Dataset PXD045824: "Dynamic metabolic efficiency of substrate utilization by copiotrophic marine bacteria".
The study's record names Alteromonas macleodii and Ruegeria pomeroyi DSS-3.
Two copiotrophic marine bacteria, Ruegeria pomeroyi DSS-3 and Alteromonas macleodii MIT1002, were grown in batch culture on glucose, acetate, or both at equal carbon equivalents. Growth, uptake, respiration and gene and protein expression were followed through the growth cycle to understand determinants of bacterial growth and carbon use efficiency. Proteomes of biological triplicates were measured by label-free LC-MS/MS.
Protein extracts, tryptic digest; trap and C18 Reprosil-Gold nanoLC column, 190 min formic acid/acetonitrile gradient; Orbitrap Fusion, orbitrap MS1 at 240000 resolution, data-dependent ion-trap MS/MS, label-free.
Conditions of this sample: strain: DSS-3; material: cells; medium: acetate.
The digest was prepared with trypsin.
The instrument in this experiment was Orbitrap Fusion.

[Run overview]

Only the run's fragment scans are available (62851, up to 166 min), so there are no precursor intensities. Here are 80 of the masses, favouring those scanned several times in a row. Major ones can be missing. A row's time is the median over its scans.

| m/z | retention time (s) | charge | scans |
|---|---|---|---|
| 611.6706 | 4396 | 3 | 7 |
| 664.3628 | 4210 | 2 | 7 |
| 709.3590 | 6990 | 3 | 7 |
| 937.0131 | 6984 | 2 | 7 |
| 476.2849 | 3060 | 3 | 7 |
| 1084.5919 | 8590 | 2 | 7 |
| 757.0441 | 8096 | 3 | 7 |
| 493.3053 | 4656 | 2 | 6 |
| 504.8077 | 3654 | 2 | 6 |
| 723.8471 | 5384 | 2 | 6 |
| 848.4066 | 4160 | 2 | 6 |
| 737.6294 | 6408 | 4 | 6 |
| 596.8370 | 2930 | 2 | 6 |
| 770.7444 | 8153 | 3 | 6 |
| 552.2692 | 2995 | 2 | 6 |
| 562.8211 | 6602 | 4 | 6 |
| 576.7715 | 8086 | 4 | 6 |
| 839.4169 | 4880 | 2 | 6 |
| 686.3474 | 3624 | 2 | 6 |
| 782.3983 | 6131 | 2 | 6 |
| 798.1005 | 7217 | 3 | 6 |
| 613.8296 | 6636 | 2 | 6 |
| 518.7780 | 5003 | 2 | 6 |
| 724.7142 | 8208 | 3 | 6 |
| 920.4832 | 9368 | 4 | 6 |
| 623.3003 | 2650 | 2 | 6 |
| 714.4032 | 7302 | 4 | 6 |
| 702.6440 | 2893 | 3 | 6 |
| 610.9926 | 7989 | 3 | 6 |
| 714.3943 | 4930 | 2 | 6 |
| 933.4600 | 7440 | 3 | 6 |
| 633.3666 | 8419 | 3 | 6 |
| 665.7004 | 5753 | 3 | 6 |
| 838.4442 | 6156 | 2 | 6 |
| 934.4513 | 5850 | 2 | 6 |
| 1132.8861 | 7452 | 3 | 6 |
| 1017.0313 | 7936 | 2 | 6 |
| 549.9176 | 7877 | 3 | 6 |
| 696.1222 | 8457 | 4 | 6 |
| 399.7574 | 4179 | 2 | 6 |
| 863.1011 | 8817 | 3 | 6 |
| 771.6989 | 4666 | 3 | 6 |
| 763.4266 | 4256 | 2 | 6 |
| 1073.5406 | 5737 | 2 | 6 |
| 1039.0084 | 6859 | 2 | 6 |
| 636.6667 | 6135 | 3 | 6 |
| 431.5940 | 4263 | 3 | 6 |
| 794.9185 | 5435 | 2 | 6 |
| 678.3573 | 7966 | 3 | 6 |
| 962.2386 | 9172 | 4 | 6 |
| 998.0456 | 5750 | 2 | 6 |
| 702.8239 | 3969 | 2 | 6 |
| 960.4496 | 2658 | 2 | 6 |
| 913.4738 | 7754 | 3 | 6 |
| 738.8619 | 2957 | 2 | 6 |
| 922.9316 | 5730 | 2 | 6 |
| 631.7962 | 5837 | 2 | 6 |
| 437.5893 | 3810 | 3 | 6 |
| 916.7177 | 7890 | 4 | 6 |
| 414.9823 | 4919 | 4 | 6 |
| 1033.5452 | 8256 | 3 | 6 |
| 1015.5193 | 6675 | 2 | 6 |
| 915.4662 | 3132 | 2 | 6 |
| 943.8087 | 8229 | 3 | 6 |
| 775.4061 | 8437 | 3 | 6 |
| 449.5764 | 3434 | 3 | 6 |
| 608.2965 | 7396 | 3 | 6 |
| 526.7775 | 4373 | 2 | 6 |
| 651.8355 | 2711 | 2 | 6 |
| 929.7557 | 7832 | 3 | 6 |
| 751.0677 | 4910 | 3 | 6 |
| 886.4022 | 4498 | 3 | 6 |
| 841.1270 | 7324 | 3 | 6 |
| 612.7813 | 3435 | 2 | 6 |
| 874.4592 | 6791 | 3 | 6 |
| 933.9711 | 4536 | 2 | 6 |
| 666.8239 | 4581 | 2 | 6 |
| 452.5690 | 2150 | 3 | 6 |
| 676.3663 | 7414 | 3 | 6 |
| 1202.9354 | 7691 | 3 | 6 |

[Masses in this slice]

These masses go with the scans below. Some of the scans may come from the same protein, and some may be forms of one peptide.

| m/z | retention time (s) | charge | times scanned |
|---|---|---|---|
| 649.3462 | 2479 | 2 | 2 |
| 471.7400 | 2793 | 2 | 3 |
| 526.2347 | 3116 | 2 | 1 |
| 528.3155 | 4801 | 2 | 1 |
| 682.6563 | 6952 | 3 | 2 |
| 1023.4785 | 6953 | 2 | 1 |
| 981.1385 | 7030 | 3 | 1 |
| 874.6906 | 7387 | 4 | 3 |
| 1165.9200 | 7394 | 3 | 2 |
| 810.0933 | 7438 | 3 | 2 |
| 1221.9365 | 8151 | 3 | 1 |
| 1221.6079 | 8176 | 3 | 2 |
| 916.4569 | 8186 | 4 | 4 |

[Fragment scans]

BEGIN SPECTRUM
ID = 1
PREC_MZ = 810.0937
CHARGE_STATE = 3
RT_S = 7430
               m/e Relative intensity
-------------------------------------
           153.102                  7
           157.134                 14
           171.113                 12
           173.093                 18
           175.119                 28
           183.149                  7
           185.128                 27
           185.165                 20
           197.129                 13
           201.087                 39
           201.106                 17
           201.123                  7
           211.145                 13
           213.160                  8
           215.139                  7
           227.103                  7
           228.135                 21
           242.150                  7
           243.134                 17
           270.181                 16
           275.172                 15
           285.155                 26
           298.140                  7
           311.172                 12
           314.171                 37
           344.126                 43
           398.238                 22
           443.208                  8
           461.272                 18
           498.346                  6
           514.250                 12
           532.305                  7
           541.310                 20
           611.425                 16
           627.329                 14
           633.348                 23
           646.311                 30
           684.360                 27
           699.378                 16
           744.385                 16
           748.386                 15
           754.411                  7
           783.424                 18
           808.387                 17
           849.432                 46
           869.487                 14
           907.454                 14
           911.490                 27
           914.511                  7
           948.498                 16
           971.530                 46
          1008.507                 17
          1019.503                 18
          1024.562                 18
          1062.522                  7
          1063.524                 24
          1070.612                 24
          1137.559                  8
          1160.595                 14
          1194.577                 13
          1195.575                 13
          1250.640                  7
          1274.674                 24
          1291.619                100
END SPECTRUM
What each peak is: 275.172 -> y2 | 461.272 -> y4 | 532.305 -> y5 | 633.348 -> y6 | 748.386 -> y7 | 849.432 -> y8 | 948.498 -> y9 | 1063.524 -> y10 | 1194.577 -> y11 | 1291.619 -> y12 | 646.311 -> y12(2+) | 201.087 -> b2 | 314.171 -> b3 | 443.208 -> b4 | 514.250 -> b5 | 627.329 -> b6 | 684.360 -> b7 | 783.424 -> b8 | 911.490 -> b9 | 1024.562 -> b10 | 173.093 -> a2 | 157.134 -> internal AL-28 | 171.113 -> internal LG | 183.149 -> internal LP-28 | 185.128 -> internal AL | 201.123 -> internal VT | 211.145 -> internal LP | 215.139 -> internal EL-28 | 228.135 -> internal VQ | 242.150 -> internal QI | 243.134 -> internal EL | 270.181 -> internal LGV | 285.155 -> internal GVQ | 344.126 -> internal PMD | 398.238 -> internal LGVQ | 1195.575 -> y11 iso1
Possible identities:
1. AELEALGVQILPMDVTDTASVQK	0.99

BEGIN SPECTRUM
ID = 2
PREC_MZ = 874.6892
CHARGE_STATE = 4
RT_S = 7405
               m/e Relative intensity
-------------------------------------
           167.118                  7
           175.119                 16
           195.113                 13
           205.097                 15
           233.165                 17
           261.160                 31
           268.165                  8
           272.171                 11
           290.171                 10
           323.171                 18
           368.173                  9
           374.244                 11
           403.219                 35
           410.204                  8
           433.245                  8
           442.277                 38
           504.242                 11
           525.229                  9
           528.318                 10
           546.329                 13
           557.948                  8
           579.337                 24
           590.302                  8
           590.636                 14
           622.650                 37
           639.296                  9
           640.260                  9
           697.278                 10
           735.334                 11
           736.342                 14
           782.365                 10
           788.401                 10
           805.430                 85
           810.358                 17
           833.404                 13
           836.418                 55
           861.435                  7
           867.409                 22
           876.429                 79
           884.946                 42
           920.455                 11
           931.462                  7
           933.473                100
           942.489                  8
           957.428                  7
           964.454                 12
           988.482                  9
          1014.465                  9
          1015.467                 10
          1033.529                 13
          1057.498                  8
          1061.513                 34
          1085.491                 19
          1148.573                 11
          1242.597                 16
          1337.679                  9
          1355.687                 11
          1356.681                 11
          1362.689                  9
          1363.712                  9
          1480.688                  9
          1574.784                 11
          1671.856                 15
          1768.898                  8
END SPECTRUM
What each peak is: 175.119 -> y1 | 442.277 -> y4 | 579.337 -> y5 | 290.171 -> y5(2+) | 805.430 -> y7 | 403.219 -> y7(2+) | 920.455 -> y8 | 1033.529 -> y9 | 1148.573 -> y10 | 1362.689 -> y12 | 1574.784 -> y14 | 836.418 -> y15(2+) | 557.948 -> y15(3+) | 1768.898 -> y16 | 884.946 -> y16(2+) | 590.302 -> y16(3+) | 933.473 -> y17(2+) | 622.650 -> y17(3+) | 261.160 -> b2 | 374.244 -> b3 | 546.329 -> b5 | 1242.597 -> b12 | 1355.687 -> b13 | 788.401 -> y7-17 | 876.429 -> y16-17(2+) | 528.318 -> b5-18 | 1337.679 -> b13-18 | 233.165 -> a2 | 167.118 -> internal PP-28 | 195.113 -> internal PP | 205.097 -> internal FG | 268.165 -> internal PVA | 323.171 -> internal PPQ | 410.204 -> internal PPQS | 504.242 -> internal PPPPD | 525.229 -> internal PPQSD | 639.296 -> internal PPDTLD | 640.260 -> internal PPQSDD | 590.636 -> y16(3+) iso1 | 1356.681 -> b13 iso1
Possible identities:
1. FLLATPPQSDDGLFGAPPPPDTLDIDPEHPVAR	0.99

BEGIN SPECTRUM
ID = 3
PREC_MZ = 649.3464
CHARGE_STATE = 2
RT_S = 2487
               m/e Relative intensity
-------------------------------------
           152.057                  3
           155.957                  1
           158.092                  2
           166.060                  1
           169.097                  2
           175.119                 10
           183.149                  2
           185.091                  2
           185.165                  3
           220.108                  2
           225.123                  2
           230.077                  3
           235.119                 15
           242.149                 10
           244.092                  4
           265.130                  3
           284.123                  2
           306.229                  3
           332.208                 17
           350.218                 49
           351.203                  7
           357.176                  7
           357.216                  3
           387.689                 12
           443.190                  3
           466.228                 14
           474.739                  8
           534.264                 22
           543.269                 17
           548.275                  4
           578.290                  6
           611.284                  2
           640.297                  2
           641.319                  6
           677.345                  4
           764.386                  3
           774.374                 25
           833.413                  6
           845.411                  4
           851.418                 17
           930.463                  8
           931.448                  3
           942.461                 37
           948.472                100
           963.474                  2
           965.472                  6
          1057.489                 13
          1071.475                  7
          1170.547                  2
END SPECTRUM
What each peak is: 175.119 -> y1 | 578.290 -> y6 | 764.386 -> y8 | 851.418 -> y9 | 948.472 -> y10 | 474.739 -> y10(2+) | 543.269 -> y11(2+) | 350.218 -> b3 | 158.092 -> y1-17 | 833.413 -> y9-18 | 930.463 -> y10-18 | 931.448 -> y10-17 | 466.228 -> y10-17(2+) | 534.264 -> y11-18(2+) | 332.208 -> b3-18 | 185.165 -> a2 | 185.091 -> internal PS | 235.119 -> internal HP
Possible identities:
1. LVHPSSVSSATGR	0.99
Apparently also in the isolation window: LQDPAPESSGAAR/2 at m/z 649.82, with 242.149 -> b2 | 357.176 -> b3 | 548.275 -> y6 | 774.374 -> y8 | 845.411 -> y9 | 942.461 -> y10 | 1057.489 -> y11

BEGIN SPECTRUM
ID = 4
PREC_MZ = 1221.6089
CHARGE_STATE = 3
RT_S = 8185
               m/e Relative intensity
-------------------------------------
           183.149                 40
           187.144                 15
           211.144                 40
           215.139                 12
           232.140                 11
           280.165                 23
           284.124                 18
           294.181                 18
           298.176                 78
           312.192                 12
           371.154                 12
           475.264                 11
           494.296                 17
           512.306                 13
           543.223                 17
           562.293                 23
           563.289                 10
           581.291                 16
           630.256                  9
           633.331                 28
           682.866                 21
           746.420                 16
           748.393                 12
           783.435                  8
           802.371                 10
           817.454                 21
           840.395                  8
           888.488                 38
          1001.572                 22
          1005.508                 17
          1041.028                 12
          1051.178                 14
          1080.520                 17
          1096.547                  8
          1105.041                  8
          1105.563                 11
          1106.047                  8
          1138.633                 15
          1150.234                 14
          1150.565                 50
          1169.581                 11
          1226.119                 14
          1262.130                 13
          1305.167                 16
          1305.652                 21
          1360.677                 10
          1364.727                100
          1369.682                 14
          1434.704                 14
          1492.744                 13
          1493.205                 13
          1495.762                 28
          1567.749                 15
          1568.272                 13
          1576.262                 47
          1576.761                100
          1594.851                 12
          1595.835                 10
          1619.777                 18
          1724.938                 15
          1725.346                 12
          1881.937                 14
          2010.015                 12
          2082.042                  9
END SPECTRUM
What each peak is: 232.140 -> y2 | 475.264 -> y5 | 562.293 -> y6 | 633.331 -> y7 | 746.420 -> y8 | 817.454 -> y9 | 888.488 -> y10 | 1001.572 -> y11 | 1138.633 -> y12 | 1364.727 -> y14 | 682.866 -> y14(2+) | 1495.762 -> y15 | 748.393 -> y15(2+) | 1594.851 -> y16 | 1881.937 -> y19 | 2010.015 -> y21 | 1005.508 -> y21(2+) | 1041.028 -> y22(2+) | 1169.581 -> y24(2+) | 1226.119 -> y25(2+) | 1305.167 -> y27(2+) | 1434.704 -> y29(2+) | 1576.262 -> y32(2+) | 1619.777 -> y33(2+) | 1150.234 -> y35(3+) | 215.139 -> b2 | 312.192 -> b3 | 512.306 -> b5 | 1096.547 -> y23-17(2+) | 1360.677 -> y28-17(2+) | 1567.749 -> y32-17(2+) | 294.181 -> b3-18 | 494.296 -> b5-18 | 187.144 -> a2 | 183.149 -> internal PL-28 | 211.144 -> internal PL | 280.165 -> internal PLS-18 | 284.124 -> internal PAD | 298.176 -> internal PLS | 371.154 -> internal SPAD | 543.223 -> internal PADMQ | 581.291 -> internal PLSPAD | 630.256 -> internal PADMQS | 1150.565 -> y35(3+) iso1 | 1576.761 -> y32(2+) iso1
Possible identities:
1. LTPLSPADMQSALEQAGAGTEVMPEHLAALASGSVGR	0.99

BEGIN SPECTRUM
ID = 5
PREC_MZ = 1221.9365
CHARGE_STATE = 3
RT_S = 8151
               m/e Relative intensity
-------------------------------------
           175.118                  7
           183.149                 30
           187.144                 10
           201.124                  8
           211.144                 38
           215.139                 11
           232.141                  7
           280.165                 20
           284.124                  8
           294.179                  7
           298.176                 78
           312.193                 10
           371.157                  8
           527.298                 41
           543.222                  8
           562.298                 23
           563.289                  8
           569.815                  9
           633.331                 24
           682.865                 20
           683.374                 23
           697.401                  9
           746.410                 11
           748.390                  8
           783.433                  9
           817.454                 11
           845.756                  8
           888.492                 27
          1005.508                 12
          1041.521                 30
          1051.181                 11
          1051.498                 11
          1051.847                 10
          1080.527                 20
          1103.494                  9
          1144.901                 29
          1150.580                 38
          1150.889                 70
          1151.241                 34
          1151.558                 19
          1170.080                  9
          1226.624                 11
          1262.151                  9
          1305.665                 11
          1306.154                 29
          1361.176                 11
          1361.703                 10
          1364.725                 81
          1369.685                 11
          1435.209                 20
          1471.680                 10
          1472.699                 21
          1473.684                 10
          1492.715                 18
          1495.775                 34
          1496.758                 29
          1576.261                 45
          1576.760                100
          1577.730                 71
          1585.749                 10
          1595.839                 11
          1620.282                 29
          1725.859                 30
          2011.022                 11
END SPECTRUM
Compared with scan 4, this peptide measures about 0.98 Da heavier. The peaks in common include scan 4's y8, y9, y10, y14, y14(2+), y15, y15(2+) and y21(2+). Shifted by that mass, divided by the ion's charge: that scan's y24(2+) to 1170.080, y25(2+) to 1226.624, y27(2+) to 1305.665, y29(2+) to 1435.209, y32(2+) to 1576.760.
What each peak is: 175.118 -> y1 | 232.141 -> y2 | 562.298 -> y6 | 633.331 -> y7 | 746.410 -> y8 | 817.454 -> y9 | 888.492 -> y10 | 569.815 -> y12(2+) | 1364.725 -> y14 | 682.865 -> y14(2+) | 1495.775 -> y15 | 748.390 -> y15(2+) | 1005.508 -> y21(2+) | 1170.080 -> y24(2+) | 1226.624 -> y25(2+) | 1262.151 -> y26(2+) | 1305.665 -> y27(2+) | 1369.685 -> y28(2+) | 1435.209 -> y29(2+) | 1492.715 -> y30(2+) | 1576.760 -> y32(2+) | 1620.282 -> y33(2+) | 215.139 -> b2 | 312.193 -> b3 | 1361.176 -> y28-17(2+) | 294.179 -> b3-18 | 187.144 -> a2 | 280.165 -> internal PLS-18 | 284.124 -> internal PAD | 298.176 -> internal PLS | 371.157 -> internal SPAD | 543.222 -> internal PADMQ
Possible identities:
1. LTPLSPADMQSALEQ[+0.9840]AGAGTEVMPEHLAALASGSVGR	0.55

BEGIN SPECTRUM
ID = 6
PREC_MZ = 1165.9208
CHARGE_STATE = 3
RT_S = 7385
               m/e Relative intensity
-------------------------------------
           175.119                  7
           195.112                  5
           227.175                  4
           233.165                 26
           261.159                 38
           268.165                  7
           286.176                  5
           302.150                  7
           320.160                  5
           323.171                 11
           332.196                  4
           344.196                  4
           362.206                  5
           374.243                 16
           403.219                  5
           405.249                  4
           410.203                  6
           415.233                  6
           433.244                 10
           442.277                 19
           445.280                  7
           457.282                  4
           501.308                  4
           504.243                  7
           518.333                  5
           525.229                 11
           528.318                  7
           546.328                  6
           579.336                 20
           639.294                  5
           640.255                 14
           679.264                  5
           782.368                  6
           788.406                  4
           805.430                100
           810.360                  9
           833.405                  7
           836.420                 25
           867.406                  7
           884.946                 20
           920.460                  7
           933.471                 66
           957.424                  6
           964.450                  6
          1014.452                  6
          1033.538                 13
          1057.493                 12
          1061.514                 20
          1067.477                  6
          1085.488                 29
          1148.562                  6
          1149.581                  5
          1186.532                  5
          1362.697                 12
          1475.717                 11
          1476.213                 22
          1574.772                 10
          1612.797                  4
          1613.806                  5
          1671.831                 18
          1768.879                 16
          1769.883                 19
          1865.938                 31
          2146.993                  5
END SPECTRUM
Same neutral mass as scan 2, in a different charge state and at about the same time. Shared peaks include scan 2's y9, y10, y12, y14, y15(2+), y16, y16(2+) and y17(2+).
What each peak is: 175.119 -> y1 | 442.277 -> y4 | 579.336 -> y5 | 805.430 -> y7 | 403.219 -> y7(2+) | 920.460 -> y8 | 1033.538 -> y9 | 1148.562 -> y10 | 1362.697 -> y12 | 1574.772 -> y14 | 1671.831 -> y15 | 836.420 -> y15(2+) | 1768.879 -> y16 | 884.946 -> y16(2+) | 1865.938 -> y17 | 933.471 -> y17(2+) | 1475.717 -> y28(2+) | 261.159 -> b2 | 374.243 -> b3 | 445.280 -> b4 | 546.328 -> b5 | 788.406 -> y7-17 | 528.318 -> b5-18 | 1612.797 -> b16-18 | 233.165 -> a2 | 518.333 -> a5 | 195.112 -> internal PP | 227.175 -> internal LL | 268.165 -> internal PVA | 286.176 -> internal LAT | 323.171 -> internal PPQ | 410.203 -> internal PPQS | 504.243 -> internal PPPPD | 525.229 -> internal PPQSD | 639.294 -> internal PPDTLD | 640.255 -> internal PPQSDD | 1476.213 -> y28(2+) iso1 | 1613.806 -> b16-18 iso1 | 1769.883 -> y16 iso1
Possible identities:
1. FLLATPPQSDDGLFGAPPPPDTLDIDPEHPVAR	0.99

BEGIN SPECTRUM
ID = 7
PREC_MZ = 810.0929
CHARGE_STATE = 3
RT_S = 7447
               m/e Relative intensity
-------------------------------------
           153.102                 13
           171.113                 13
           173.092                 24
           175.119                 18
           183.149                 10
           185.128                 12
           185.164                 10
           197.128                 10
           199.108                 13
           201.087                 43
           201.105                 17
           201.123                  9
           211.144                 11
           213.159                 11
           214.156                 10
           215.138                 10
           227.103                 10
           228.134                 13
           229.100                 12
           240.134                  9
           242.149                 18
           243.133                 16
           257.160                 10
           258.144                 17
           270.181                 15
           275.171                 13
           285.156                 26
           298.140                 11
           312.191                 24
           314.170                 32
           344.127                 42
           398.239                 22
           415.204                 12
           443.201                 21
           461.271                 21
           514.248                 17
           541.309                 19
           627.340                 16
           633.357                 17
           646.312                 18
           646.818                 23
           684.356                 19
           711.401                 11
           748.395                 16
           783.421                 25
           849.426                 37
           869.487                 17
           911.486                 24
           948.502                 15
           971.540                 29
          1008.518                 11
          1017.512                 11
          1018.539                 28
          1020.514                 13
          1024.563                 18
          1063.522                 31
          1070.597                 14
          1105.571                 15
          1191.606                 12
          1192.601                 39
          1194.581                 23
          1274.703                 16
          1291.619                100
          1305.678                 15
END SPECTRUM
Same precursor as scan 1 and at about the same time. Recurring here: scan 1's y6, y7, y8, y9, y10, y11, y12 and y12(2+).
What each peak is: 275.171 -> y2 | 461.271 -> y4 | 633.357 -> y6 | 748.395 -> y7 | 849.426 -> y8 | 948.502 -> y9 | 1063.522 -> y10 | 1194.581 -> y11 | 1291.619 -> y12 | 646.312 -> y12(2+) | 201.087 -> b2 | 314.170 -> b3 | 514.248 -> b5 | 627.340 -> b6 | 684.356 -> b7 | 783.421 -> b8 | 911.486 -> b9 | 1024.563 -> b10 | 257.160 -> y2-18 | 258.144 -> y2-17 | 1105.571 -> y21-18(2+) | 173.092 -> a2 | 171.113 -> internal LG | 183.149 -> internal LP-28 | 185.128 -> internal AL | 201.105 -> internal PM-28 | 201.123 -> internal VT | 211.144 -> internal LP | 214.156 -> internal QI-28 | 215.138 -> internal EL-28 | 228.134 -> internal VQ | 229.100 -> internal PM | 242.149 -> internal QI | 243.133 -> internal EL | 270.181 -> internal LGV | 285.156 -> internal GVQ | 344.127 -> internal PMD | 398.239 -> internal LGVQ | 646.818 -> y12(2+) iso1
Possible identities:
1. AELEALGVQILPMDVTDTASVQK	0.99

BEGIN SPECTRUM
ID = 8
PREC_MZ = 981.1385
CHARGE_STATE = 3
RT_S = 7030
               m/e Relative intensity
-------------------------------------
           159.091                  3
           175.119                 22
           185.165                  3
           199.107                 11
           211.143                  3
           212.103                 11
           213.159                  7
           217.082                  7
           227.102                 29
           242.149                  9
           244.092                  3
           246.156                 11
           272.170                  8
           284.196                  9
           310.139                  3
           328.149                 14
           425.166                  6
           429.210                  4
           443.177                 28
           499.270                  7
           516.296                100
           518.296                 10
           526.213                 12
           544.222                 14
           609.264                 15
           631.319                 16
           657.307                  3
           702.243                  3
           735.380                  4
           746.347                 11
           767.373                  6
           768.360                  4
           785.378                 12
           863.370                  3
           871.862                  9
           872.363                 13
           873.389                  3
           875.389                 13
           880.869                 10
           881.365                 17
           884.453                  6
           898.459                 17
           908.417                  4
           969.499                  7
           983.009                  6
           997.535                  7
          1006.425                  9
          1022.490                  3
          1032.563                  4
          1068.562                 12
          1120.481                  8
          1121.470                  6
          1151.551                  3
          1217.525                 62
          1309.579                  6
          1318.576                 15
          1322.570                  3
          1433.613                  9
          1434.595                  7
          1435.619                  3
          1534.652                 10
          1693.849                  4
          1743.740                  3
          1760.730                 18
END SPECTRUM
What each peak is: 175.119 -> y1 | 516.296 -> y4 | 631.319 -> y5 | 746.347 -> y6 | 875.389 -> y7 | 1006.425 -> y8 | 1120.481 -> y9 | 1217.525 -> y10 | 609.264 -> y10(2+) | 1318.576 -> y11 | 1433.613 -> y12 | 1534.652 -> y13 | 1760.730 -> y15 | 880.869 -> y15(2+) | 1022.490 -> y18(2+) | 785.378 -> b8 | 898.459 -> b9 | 997.535 -> b10 | 1068.562 -> b11 | 499.270 -> y4-17 | 1743.740 -> y15-17 | 871.862 -> y15-18(2+) | 872.363 -> y15-17(2+) | 767.373 -> b8-18 | 768.360 -> b8-17 | 185.165 -> internal VL-28 | 199.107 -> internal TP | 211.143 -> internal LP | 212.103 -> internal PN | 213.159 -> internal VL | 217.082 -> internal TD | 227.102 -> internal PE | 244.092 -> internal DQ | 284.196 -> internal LVA | 310.139 -> internal PET-18 | 328.149 -> internal PET | 443.177 -> internal PETD | 544.222 -> internal PETDT | 881.365 -> y15(2+) iso1
Possible identities:
1. LDQSGQGVLVALPETDTPNMEDDPLMR	0.99

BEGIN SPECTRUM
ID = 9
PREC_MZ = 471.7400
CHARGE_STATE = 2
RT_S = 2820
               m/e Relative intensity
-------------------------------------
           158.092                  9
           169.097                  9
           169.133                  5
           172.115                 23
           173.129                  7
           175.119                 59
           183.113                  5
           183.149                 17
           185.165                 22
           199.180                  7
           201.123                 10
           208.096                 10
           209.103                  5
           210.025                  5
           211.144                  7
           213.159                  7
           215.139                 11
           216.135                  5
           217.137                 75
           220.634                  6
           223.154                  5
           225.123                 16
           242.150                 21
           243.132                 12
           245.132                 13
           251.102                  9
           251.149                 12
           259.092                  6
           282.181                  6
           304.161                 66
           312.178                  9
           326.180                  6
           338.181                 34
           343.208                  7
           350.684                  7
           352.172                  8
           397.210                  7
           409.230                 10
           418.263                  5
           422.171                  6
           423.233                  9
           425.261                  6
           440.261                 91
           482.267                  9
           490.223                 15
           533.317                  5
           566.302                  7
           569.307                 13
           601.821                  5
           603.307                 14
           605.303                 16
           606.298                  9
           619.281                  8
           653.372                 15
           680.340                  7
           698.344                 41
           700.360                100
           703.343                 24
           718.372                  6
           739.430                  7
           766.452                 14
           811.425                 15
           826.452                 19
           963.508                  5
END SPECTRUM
What each peak is: 175.119 -> y1 | 343.208 -> y3 | 440.261 -> y4 | 220.634 -> y4(2+) | 569.307 -> y5 | 698.344 -> y6 | 811.425 -> y7 | 245.132 -> b2 | 158.092 -> y1-17 | 326.180 -> y3-17 | 423.233 -> y4-17 | 680.340 -> y6-18 | 397.210 -> y7-18(2+) | 217.137 -> a2
Possible identities:
1. MLEEPPAR	0.99

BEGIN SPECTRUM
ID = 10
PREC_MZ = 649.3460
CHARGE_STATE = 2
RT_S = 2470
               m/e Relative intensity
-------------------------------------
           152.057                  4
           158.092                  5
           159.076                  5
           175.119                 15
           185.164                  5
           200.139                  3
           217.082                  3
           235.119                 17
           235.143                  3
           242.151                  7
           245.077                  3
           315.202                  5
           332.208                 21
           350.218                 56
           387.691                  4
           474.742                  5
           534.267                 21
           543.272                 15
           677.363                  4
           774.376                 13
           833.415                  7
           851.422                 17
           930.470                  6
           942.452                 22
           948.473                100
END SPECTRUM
The same precursor as scan 3 and at about the same time. The peaks in common include that scan's b3, y1, y9, y10, y10(2+) and y11(2+).
What each peak is: 175.119 -> y1 | 677.363 -> y7 | 851.422 -> y9 | 948.473 -> y10 | 474.742 -> y10(2+) | 543.272 -> y11(2+) | 350.218 -> b3 | 158.092 -> y1-17 | 833.415 -> y9-18 | 930.470 -> y10-18 | 534.267 -> y11-18(2+) | 332.208 -> b3-18 | 185.164 -> a2 | 159.076 -> internal SA | 235.119 -> internal HP
Possible identities:
1. LVHPSSVSSATGR	0.90

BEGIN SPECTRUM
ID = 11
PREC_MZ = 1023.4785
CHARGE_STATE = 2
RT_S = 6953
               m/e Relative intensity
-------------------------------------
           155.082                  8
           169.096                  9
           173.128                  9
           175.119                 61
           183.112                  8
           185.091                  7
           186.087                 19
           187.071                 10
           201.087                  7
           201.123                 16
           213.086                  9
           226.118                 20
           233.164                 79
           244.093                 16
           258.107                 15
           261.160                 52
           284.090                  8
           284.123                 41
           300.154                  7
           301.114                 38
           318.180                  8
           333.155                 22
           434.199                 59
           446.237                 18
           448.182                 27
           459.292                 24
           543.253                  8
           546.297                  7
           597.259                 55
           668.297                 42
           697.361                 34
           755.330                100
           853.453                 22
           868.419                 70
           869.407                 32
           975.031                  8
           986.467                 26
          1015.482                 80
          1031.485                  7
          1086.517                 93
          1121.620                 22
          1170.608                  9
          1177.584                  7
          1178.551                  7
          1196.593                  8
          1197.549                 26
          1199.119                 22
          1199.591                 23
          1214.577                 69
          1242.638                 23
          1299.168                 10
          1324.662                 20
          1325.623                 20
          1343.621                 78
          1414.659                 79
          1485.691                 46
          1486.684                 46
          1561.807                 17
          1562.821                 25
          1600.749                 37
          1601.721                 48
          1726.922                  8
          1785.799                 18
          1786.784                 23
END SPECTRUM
What each peak is: 175.119 -> y1 | 434.199 -> y4 | 597.259 -> y5 | 668.297 -> y6 | 755.330 -> y7 | 868.419 -> y8 | 1015.482 -> y9 | 1086.517 -> y10 | 1214.577 -> y11 | 1343.621 -> y12 | 1414.659 -> y13 | 1485.691 -> y14 | 1785.799 -> y17 | 261.160 -> b2 | 318.180 -> b3 | 446.237 -> b4 | 1031.485 -> b10 | 1178.551 -> b11 | 1197.549 -> y11-17 | 543.253 -> b5-18 | 233.164 -> a2 | 173.128 -> internal LS-28 | 183.112 -> internal LS-18 | 186.087 -> internal GQ | 187.071 -> internal DA | 201.087 -> internal AE | 201.123 -> internal LS | 244.093 -> internal QD | 258.107 -> internal EQ | 301.114 -> internal GQD | 333.155 -> internal FGQ | 448.182 -> internal FGQD | 1486.684 -> y14 iso1
Possible identities:
1. LFGQDAAEQAFLSAYGSDR	0.99

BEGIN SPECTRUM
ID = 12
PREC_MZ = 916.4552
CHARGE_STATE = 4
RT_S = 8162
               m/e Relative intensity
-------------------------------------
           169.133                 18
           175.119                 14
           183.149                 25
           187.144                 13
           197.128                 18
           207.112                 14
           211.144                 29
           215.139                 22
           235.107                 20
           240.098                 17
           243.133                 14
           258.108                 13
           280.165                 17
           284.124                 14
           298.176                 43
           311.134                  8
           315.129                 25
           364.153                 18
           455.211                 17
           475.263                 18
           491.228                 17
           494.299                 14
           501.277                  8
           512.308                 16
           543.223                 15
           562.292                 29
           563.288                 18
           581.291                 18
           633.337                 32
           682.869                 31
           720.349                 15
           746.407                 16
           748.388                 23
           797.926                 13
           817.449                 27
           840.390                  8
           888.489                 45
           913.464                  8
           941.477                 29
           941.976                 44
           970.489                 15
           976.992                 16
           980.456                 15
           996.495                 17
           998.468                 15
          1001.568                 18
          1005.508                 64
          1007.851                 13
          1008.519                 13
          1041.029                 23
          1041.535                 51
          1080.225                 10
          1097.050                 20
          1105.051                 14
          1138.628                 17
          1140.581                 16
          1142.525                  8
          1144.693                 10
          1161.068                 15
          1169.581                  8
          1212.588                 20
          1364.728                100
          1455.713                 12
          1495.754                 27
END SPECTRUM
Same neutral mass as scan 4, in a different charge state and at about the same time. Shared peaks include scan 4's y12, y14, y14(2+), y15, y15(2+), y21(2+), y22(2+) and y24(2+).
What each peak is: 175.119 -> y1 | 475.263 -> y5 | 562.292 -> y6 | 633.337 -> y7 | 746.407 -> y8 | 817.449 -> y9 | 888.489 -> y10 | 1001.568 -> y11 | 1138.628 -> y12 | 1364.728 -> y14 | 682.869 -> y14(2+) | 1495.754 -> y15 | 748.388 -> y15(2+) | 797.926 -> y16(2+) | 941.477 -> y19(2+) | 976.992 -> y20(2+) | 1005.508 -> y21(2+) | 1041.029 -> y22(2+) | 1105.051 -> y23(2+) | 1169.581 -> y24(2+) | 215.139 -> b2 | 512.308 -> b5 | 1212.588 -> b12 | 996.495 -> y21-18(2+) | 1161.068 -> y24-17(2+) | 197.128 -> b2-18 | 494.299 -> b5-18 | 187.144 -> a2 | 183.149 -> internal PL-28 | 211.144 -> internal PL | 240.098 -> internal EQ-18 | 243.133 -> internal LE | 258.108 -> internal EQ | 280.165 -> internal PLS-18 | 284.124 -> internal PAD | 298.176 -> internal PLS | 543.223 -> internal PADMQ | 581.291 -> internal PLSPAD | 941.976 -> y19(2+) iso1 | 1041.535 -> y22(2+) iso1
Possible identities:
1. LTPLSPADMQSALEQAGAGTEVMPEHLAALASGSVGR	0.99

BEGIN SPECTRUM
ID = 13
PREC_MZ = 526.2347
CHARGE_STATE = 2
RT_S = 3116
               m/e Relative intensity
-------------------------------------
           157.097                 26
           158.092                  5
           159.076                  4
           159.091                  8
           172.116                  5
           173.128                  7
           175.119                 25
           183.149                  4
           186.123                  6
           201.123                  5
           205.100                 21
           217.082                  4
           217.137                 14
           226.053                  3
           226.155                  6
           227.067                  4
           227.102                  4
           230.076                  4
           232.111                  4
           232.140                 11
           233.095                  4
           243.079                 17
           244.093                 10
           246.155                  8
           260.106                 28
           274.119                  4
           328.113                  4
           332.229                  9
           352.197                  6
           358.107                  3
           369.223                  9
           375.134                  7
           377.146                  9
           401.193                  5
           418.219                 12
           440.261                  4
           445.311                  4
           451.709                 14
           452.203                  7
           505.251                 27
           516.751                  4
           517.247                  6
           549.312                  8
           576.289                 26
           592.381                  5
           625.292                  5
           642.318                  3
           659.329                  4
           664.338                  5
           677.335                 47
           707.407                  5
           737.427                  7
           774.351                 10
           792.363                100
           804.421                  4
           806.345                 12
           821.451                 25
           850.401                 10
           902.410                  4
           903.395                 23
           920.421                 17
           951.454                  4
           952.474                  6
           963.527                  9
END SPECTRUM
What each peak is: 175.119 -> y1 | 232.140 -> y2 | 418.219 -> y3 | 505.251 -> y4 | 576.289 -> y5 | 677.335 -> y6 | 792.363 -> y7 | 920.421 -> y8 | 260.106 -> b2 | 375.134 -> b3 | 158.092 -> y1-17 | 401.193 -> y3-17 | 659.329 -> y6-18 | 774.351 -> y7-18 | 902.410 -> y8-18 | 903.395 -> y8-17 | 451.709 -> y8-18(2+) | 452.203 -> y8-17(2+) | 243.079 -> b2-17 | 358.107 -> b3-17 | 232.111 -> a2 | 159.076 -> internal AS | 217.082 -> internal DT | 244.093 -> internal QD | 274.119 -> internal SW | 159.091 -> immonium W
Possible identities:
1. MQDTASWGR	0.99

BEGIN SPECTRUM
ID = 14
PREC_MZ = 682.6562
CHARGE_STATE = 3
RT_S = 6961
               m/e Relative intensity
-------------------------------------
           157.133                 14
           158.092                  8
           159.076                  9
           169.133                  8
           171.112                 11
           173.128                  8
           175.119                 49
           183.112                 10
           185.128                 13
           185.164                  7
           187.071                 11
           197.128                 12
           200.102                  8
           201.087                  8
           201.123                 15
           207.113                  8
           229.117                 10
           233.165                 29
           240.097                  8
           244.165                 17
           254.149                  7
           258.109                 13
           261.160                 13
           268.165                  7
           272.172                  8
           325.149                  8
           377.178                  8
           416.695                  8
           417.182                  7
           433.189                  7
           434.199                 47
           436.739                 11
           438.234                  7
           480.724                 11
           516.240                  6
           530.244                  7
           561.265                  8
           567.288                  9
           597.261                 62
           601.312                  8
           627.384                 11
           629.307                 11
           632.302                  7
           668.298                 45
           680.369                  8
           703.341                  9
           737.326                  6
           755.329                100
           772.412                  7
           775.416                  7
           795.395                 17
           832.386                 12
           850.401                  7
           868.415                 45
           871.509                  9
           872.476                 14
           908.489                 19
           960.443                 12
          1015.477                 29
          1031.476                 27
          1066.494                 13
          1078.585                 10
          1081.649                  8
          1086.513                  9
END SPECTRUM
Same neutral mass as scan 11, in a different charge state and at about the same time. Recurring here: scan 11's y1, y4, y5, y6, y7, y8, y9 and y10.
What each peak is: 175.119 -> y1 | 377.178 -> y3 | 434.199 -> y4 | 597.261 -> y5 | 668.298 -> y6 | 755.329 -> y7 | 868.415 -> y8 | 1015.477 -> y9 | 1086.513 -> y10 | 261.160 -> b2 | 561.265 -> b5 | 632.302 -> b6 | 703.341 -> b7 | 832.386 -> b8 | 960.443 -> b9 | 1031.476 -> b10 | 158.092 -> y1-17 | 737.326 -> y7-18 | 850.401 -> y8-18 | 233.165 -> a2 | 159.076 -> internal SA | 173.128 -> internal LS-28 | 183.112 -> internal LS-18 | 187.071 -> internal DA | 200.102 -> internal QA | 201.087 -> internal AE | 201.123 -> internal LS | 240.097 -> internal EQ-18 | 258.109 -> internal EQ
Possible identities:
1. LFGQDAAEQAFLSAYGSDR	0.99

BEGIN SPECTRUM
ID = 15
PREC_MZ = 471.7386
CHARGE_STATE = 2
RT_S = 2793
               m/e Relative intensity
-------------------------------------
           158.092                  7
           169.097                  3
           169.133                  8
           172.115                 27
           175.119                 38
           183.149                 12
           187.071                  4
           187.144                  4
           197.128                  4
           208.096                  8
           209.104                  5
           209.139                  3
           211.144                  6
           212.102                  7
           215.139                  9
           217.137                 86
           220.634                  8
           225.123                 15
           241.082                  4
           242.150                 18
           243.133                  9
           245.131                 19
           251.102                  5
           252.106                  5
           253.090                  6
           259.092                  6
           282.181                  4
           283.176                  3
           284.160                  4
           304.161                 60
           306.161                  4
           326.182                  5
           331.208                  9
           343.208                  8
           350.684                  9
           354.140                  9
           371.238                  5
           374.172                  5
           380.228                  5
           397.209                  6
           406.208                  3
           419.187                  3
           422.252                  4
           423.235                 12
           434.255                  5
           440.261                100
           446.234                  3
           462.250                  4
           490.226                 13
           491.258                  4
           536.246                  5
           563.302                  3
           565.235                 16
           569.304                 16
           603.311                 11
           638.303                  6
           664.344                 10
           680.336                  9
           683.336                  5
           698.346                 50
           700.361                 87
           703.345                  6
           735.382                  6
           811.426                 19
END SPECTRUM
Same precursor as scan 9 and at about the same time. Recurring here: scan 9's b2, y1, y3, y4, y4(2+), y5, y6 and y7.
What each peak is: 175.119 -> y1 | 343.208 -> y3 | 440.261 -> y4 | 220.634 -> y4(2+) | 569.304 -> y5 | 698.346 -> y6 | 811.426 -> y7 | 245.131 -> b2 | 374.172 -> b3 | 158.092 -> y1-17 | 326.182 -> y3-17 | 422.252 -> y4-18 | 423.235 -> y4-17 | 680.336 -> y6-18 | 397.209 -> y7-18(2+) | 217.137 -> a2 | 169.097 -> internal PA | 215.139 -> internal LE-28 | 225.123 -> internal LE-18 | 241.082 -> internal EE-18 | 243.133 -> internal LE | 259.092 -> internal EE
Possible identities:
1. MLEEPPAR	0.99
Apparently also in the isolation window: IQPLADER/2 at m/z 471.26, with 242.150 -> b2 | 304.161 -> y2 | 419.187 -> y3 | 490.226 -> y4 | 603.311 -> y5 | 700.361 -> y6

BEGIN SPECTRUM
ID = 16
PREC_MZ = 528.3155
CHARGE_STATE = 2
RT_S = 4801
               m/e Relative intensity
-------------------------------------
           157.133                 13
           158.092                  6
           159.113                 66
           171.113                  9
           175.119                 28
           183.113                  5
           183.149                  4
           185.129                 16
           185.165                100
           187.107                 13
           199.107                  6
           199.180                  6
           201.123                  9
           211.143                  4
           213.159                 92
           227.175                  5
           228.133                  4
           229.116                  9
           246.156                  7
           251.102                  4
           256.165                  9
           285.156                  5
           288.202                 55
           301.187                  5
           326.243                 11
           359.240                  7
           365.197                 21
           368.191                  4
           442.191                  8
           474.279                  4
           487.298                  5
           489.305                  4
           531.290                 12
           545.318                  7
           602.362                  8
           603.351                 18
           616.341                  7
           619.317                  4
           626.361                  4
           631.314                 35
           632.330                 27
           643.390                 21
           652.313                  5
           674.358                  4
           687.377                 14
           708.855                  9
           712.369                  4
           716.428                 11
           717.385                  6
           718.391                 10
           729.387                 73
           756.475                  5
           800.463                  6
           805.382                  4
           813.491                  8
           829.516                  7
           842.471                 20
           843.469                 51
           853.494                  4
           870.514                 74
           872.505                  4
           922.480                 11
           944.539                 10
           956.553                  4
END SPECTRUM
What each peak is: 175.119 -> y1 | 246.156 -> y2 | 487.298 -> y5 | 616.341 -> y6 | 687.377 -> y7 | 800.463 -> y8 | 185.129 -> b2 | 256.165 -> b3 | 158.092 -> y1-17 | 853.494 -> y9-18 | 157.133 -> a2
Possible identities:
1. ALALAEVAAAR	0.90
2. VILPTGADLR picked at isotope +1	0.05
The evidence is split between these peptides.
Apparently also in the isolation window: SVGGLNGLIAR/2 at m/z 528.81, with 187.107 -> b2 | 359.240 -> y3 | 643.390 -> y6 | 756.475 -> y7 | 813.491 -> y8 | 870.514 -> y9

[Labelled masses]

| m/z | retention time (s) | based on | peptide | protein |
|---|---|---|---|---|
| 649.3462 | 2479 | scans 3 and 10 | LVHPSSVSSATGR | trkH-2 |
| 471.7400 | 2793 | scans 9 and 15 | MLEEPPAR | DNA polymerase III, delta prime subunit, putative (Q5LPV8) |
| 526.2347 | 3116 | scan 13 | MQDTASWGR | DNA polymerase III, delta prime subunit, putative (Q5LPV8) |
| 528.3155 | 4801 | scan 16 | ALALAEVAAAR | DNA polymerase III, delta prime subunit, putative (Q5LPV8) |
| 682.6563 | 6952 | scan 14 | LFGQDAAEQAFLSAYGSDR | DNA polymerase III, delta prime subunit, putative (Q5LPV8) |
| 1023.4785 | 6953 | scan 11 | LFGQDAAEQAFLSAYGSDR | DNA polymerase III, delta prime subunit, putative (Q5LPV8) |
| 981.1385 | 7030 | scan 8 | LDQSGQGVLVALPETDTPNMEDDPLMR | Oxidoreductase, short chain dehydrogenase/reductase family (Q5LTG7) |
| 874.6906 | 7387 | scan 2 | FLLATPPQSDDGLFGAPPPPDTLDIDPEHPVAR | DNA polymerase III, delta prime subunit, putative (Q5LPV8) |
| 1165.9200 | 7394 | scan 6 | FLLATPPQSDDGLFGAPPPPDTLDIDPEHPVAR | DNA polymerase III, delta prime subunit, putative (Q5LPV8) |
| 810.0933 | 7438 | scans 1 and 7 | AELEALGVQILPMDVTDTASVQK | Oxidoreductase, short chain dehydrogenase/reductase family (Q5LTG7) |
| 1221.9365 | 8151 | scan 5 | LTPLSPADMQSALEQ[+0.9840]AGAGTEVMPEHLAALASGSVGR (uncertain) | DNA polymerase III, delta prime subunit, putative (Q5LPV8), if the peptide is right |
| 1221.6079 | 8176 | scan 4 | LTPLSPADMQSALEQAGAGTEVMPEHLAALASGSVGR | DNA polymerase III, delta prime subunit, putative (Q5LPV8) |
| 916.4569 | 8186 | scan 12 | LTPLSPADMQSALEQAGAGTEVMPEHLAALASGSVGR | DNA polymerase III, delta prime subunit, putative (Q5LPV8) |

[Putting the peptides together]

- Scans 1, 7 and 8: 2 peptides of Oxidoreductase, short chain dehydrogenase/reductase family (SPO1447, Q5LTG7). These scans cover residues 147-173 and 224-246 of its 431 residues.
- Scans 2, 4, 6, 9, 11, 12, 13, 14, 15 and 16: 6 peptides of DNA polymerase III, delta prime subunit, putative (SPO2741, Q5LPV8). These scans cover residues 23-41, 66-98, 168-175, 201-237, 268-278 and 365-373 of its 373 residues. Scan 5 may belong here too.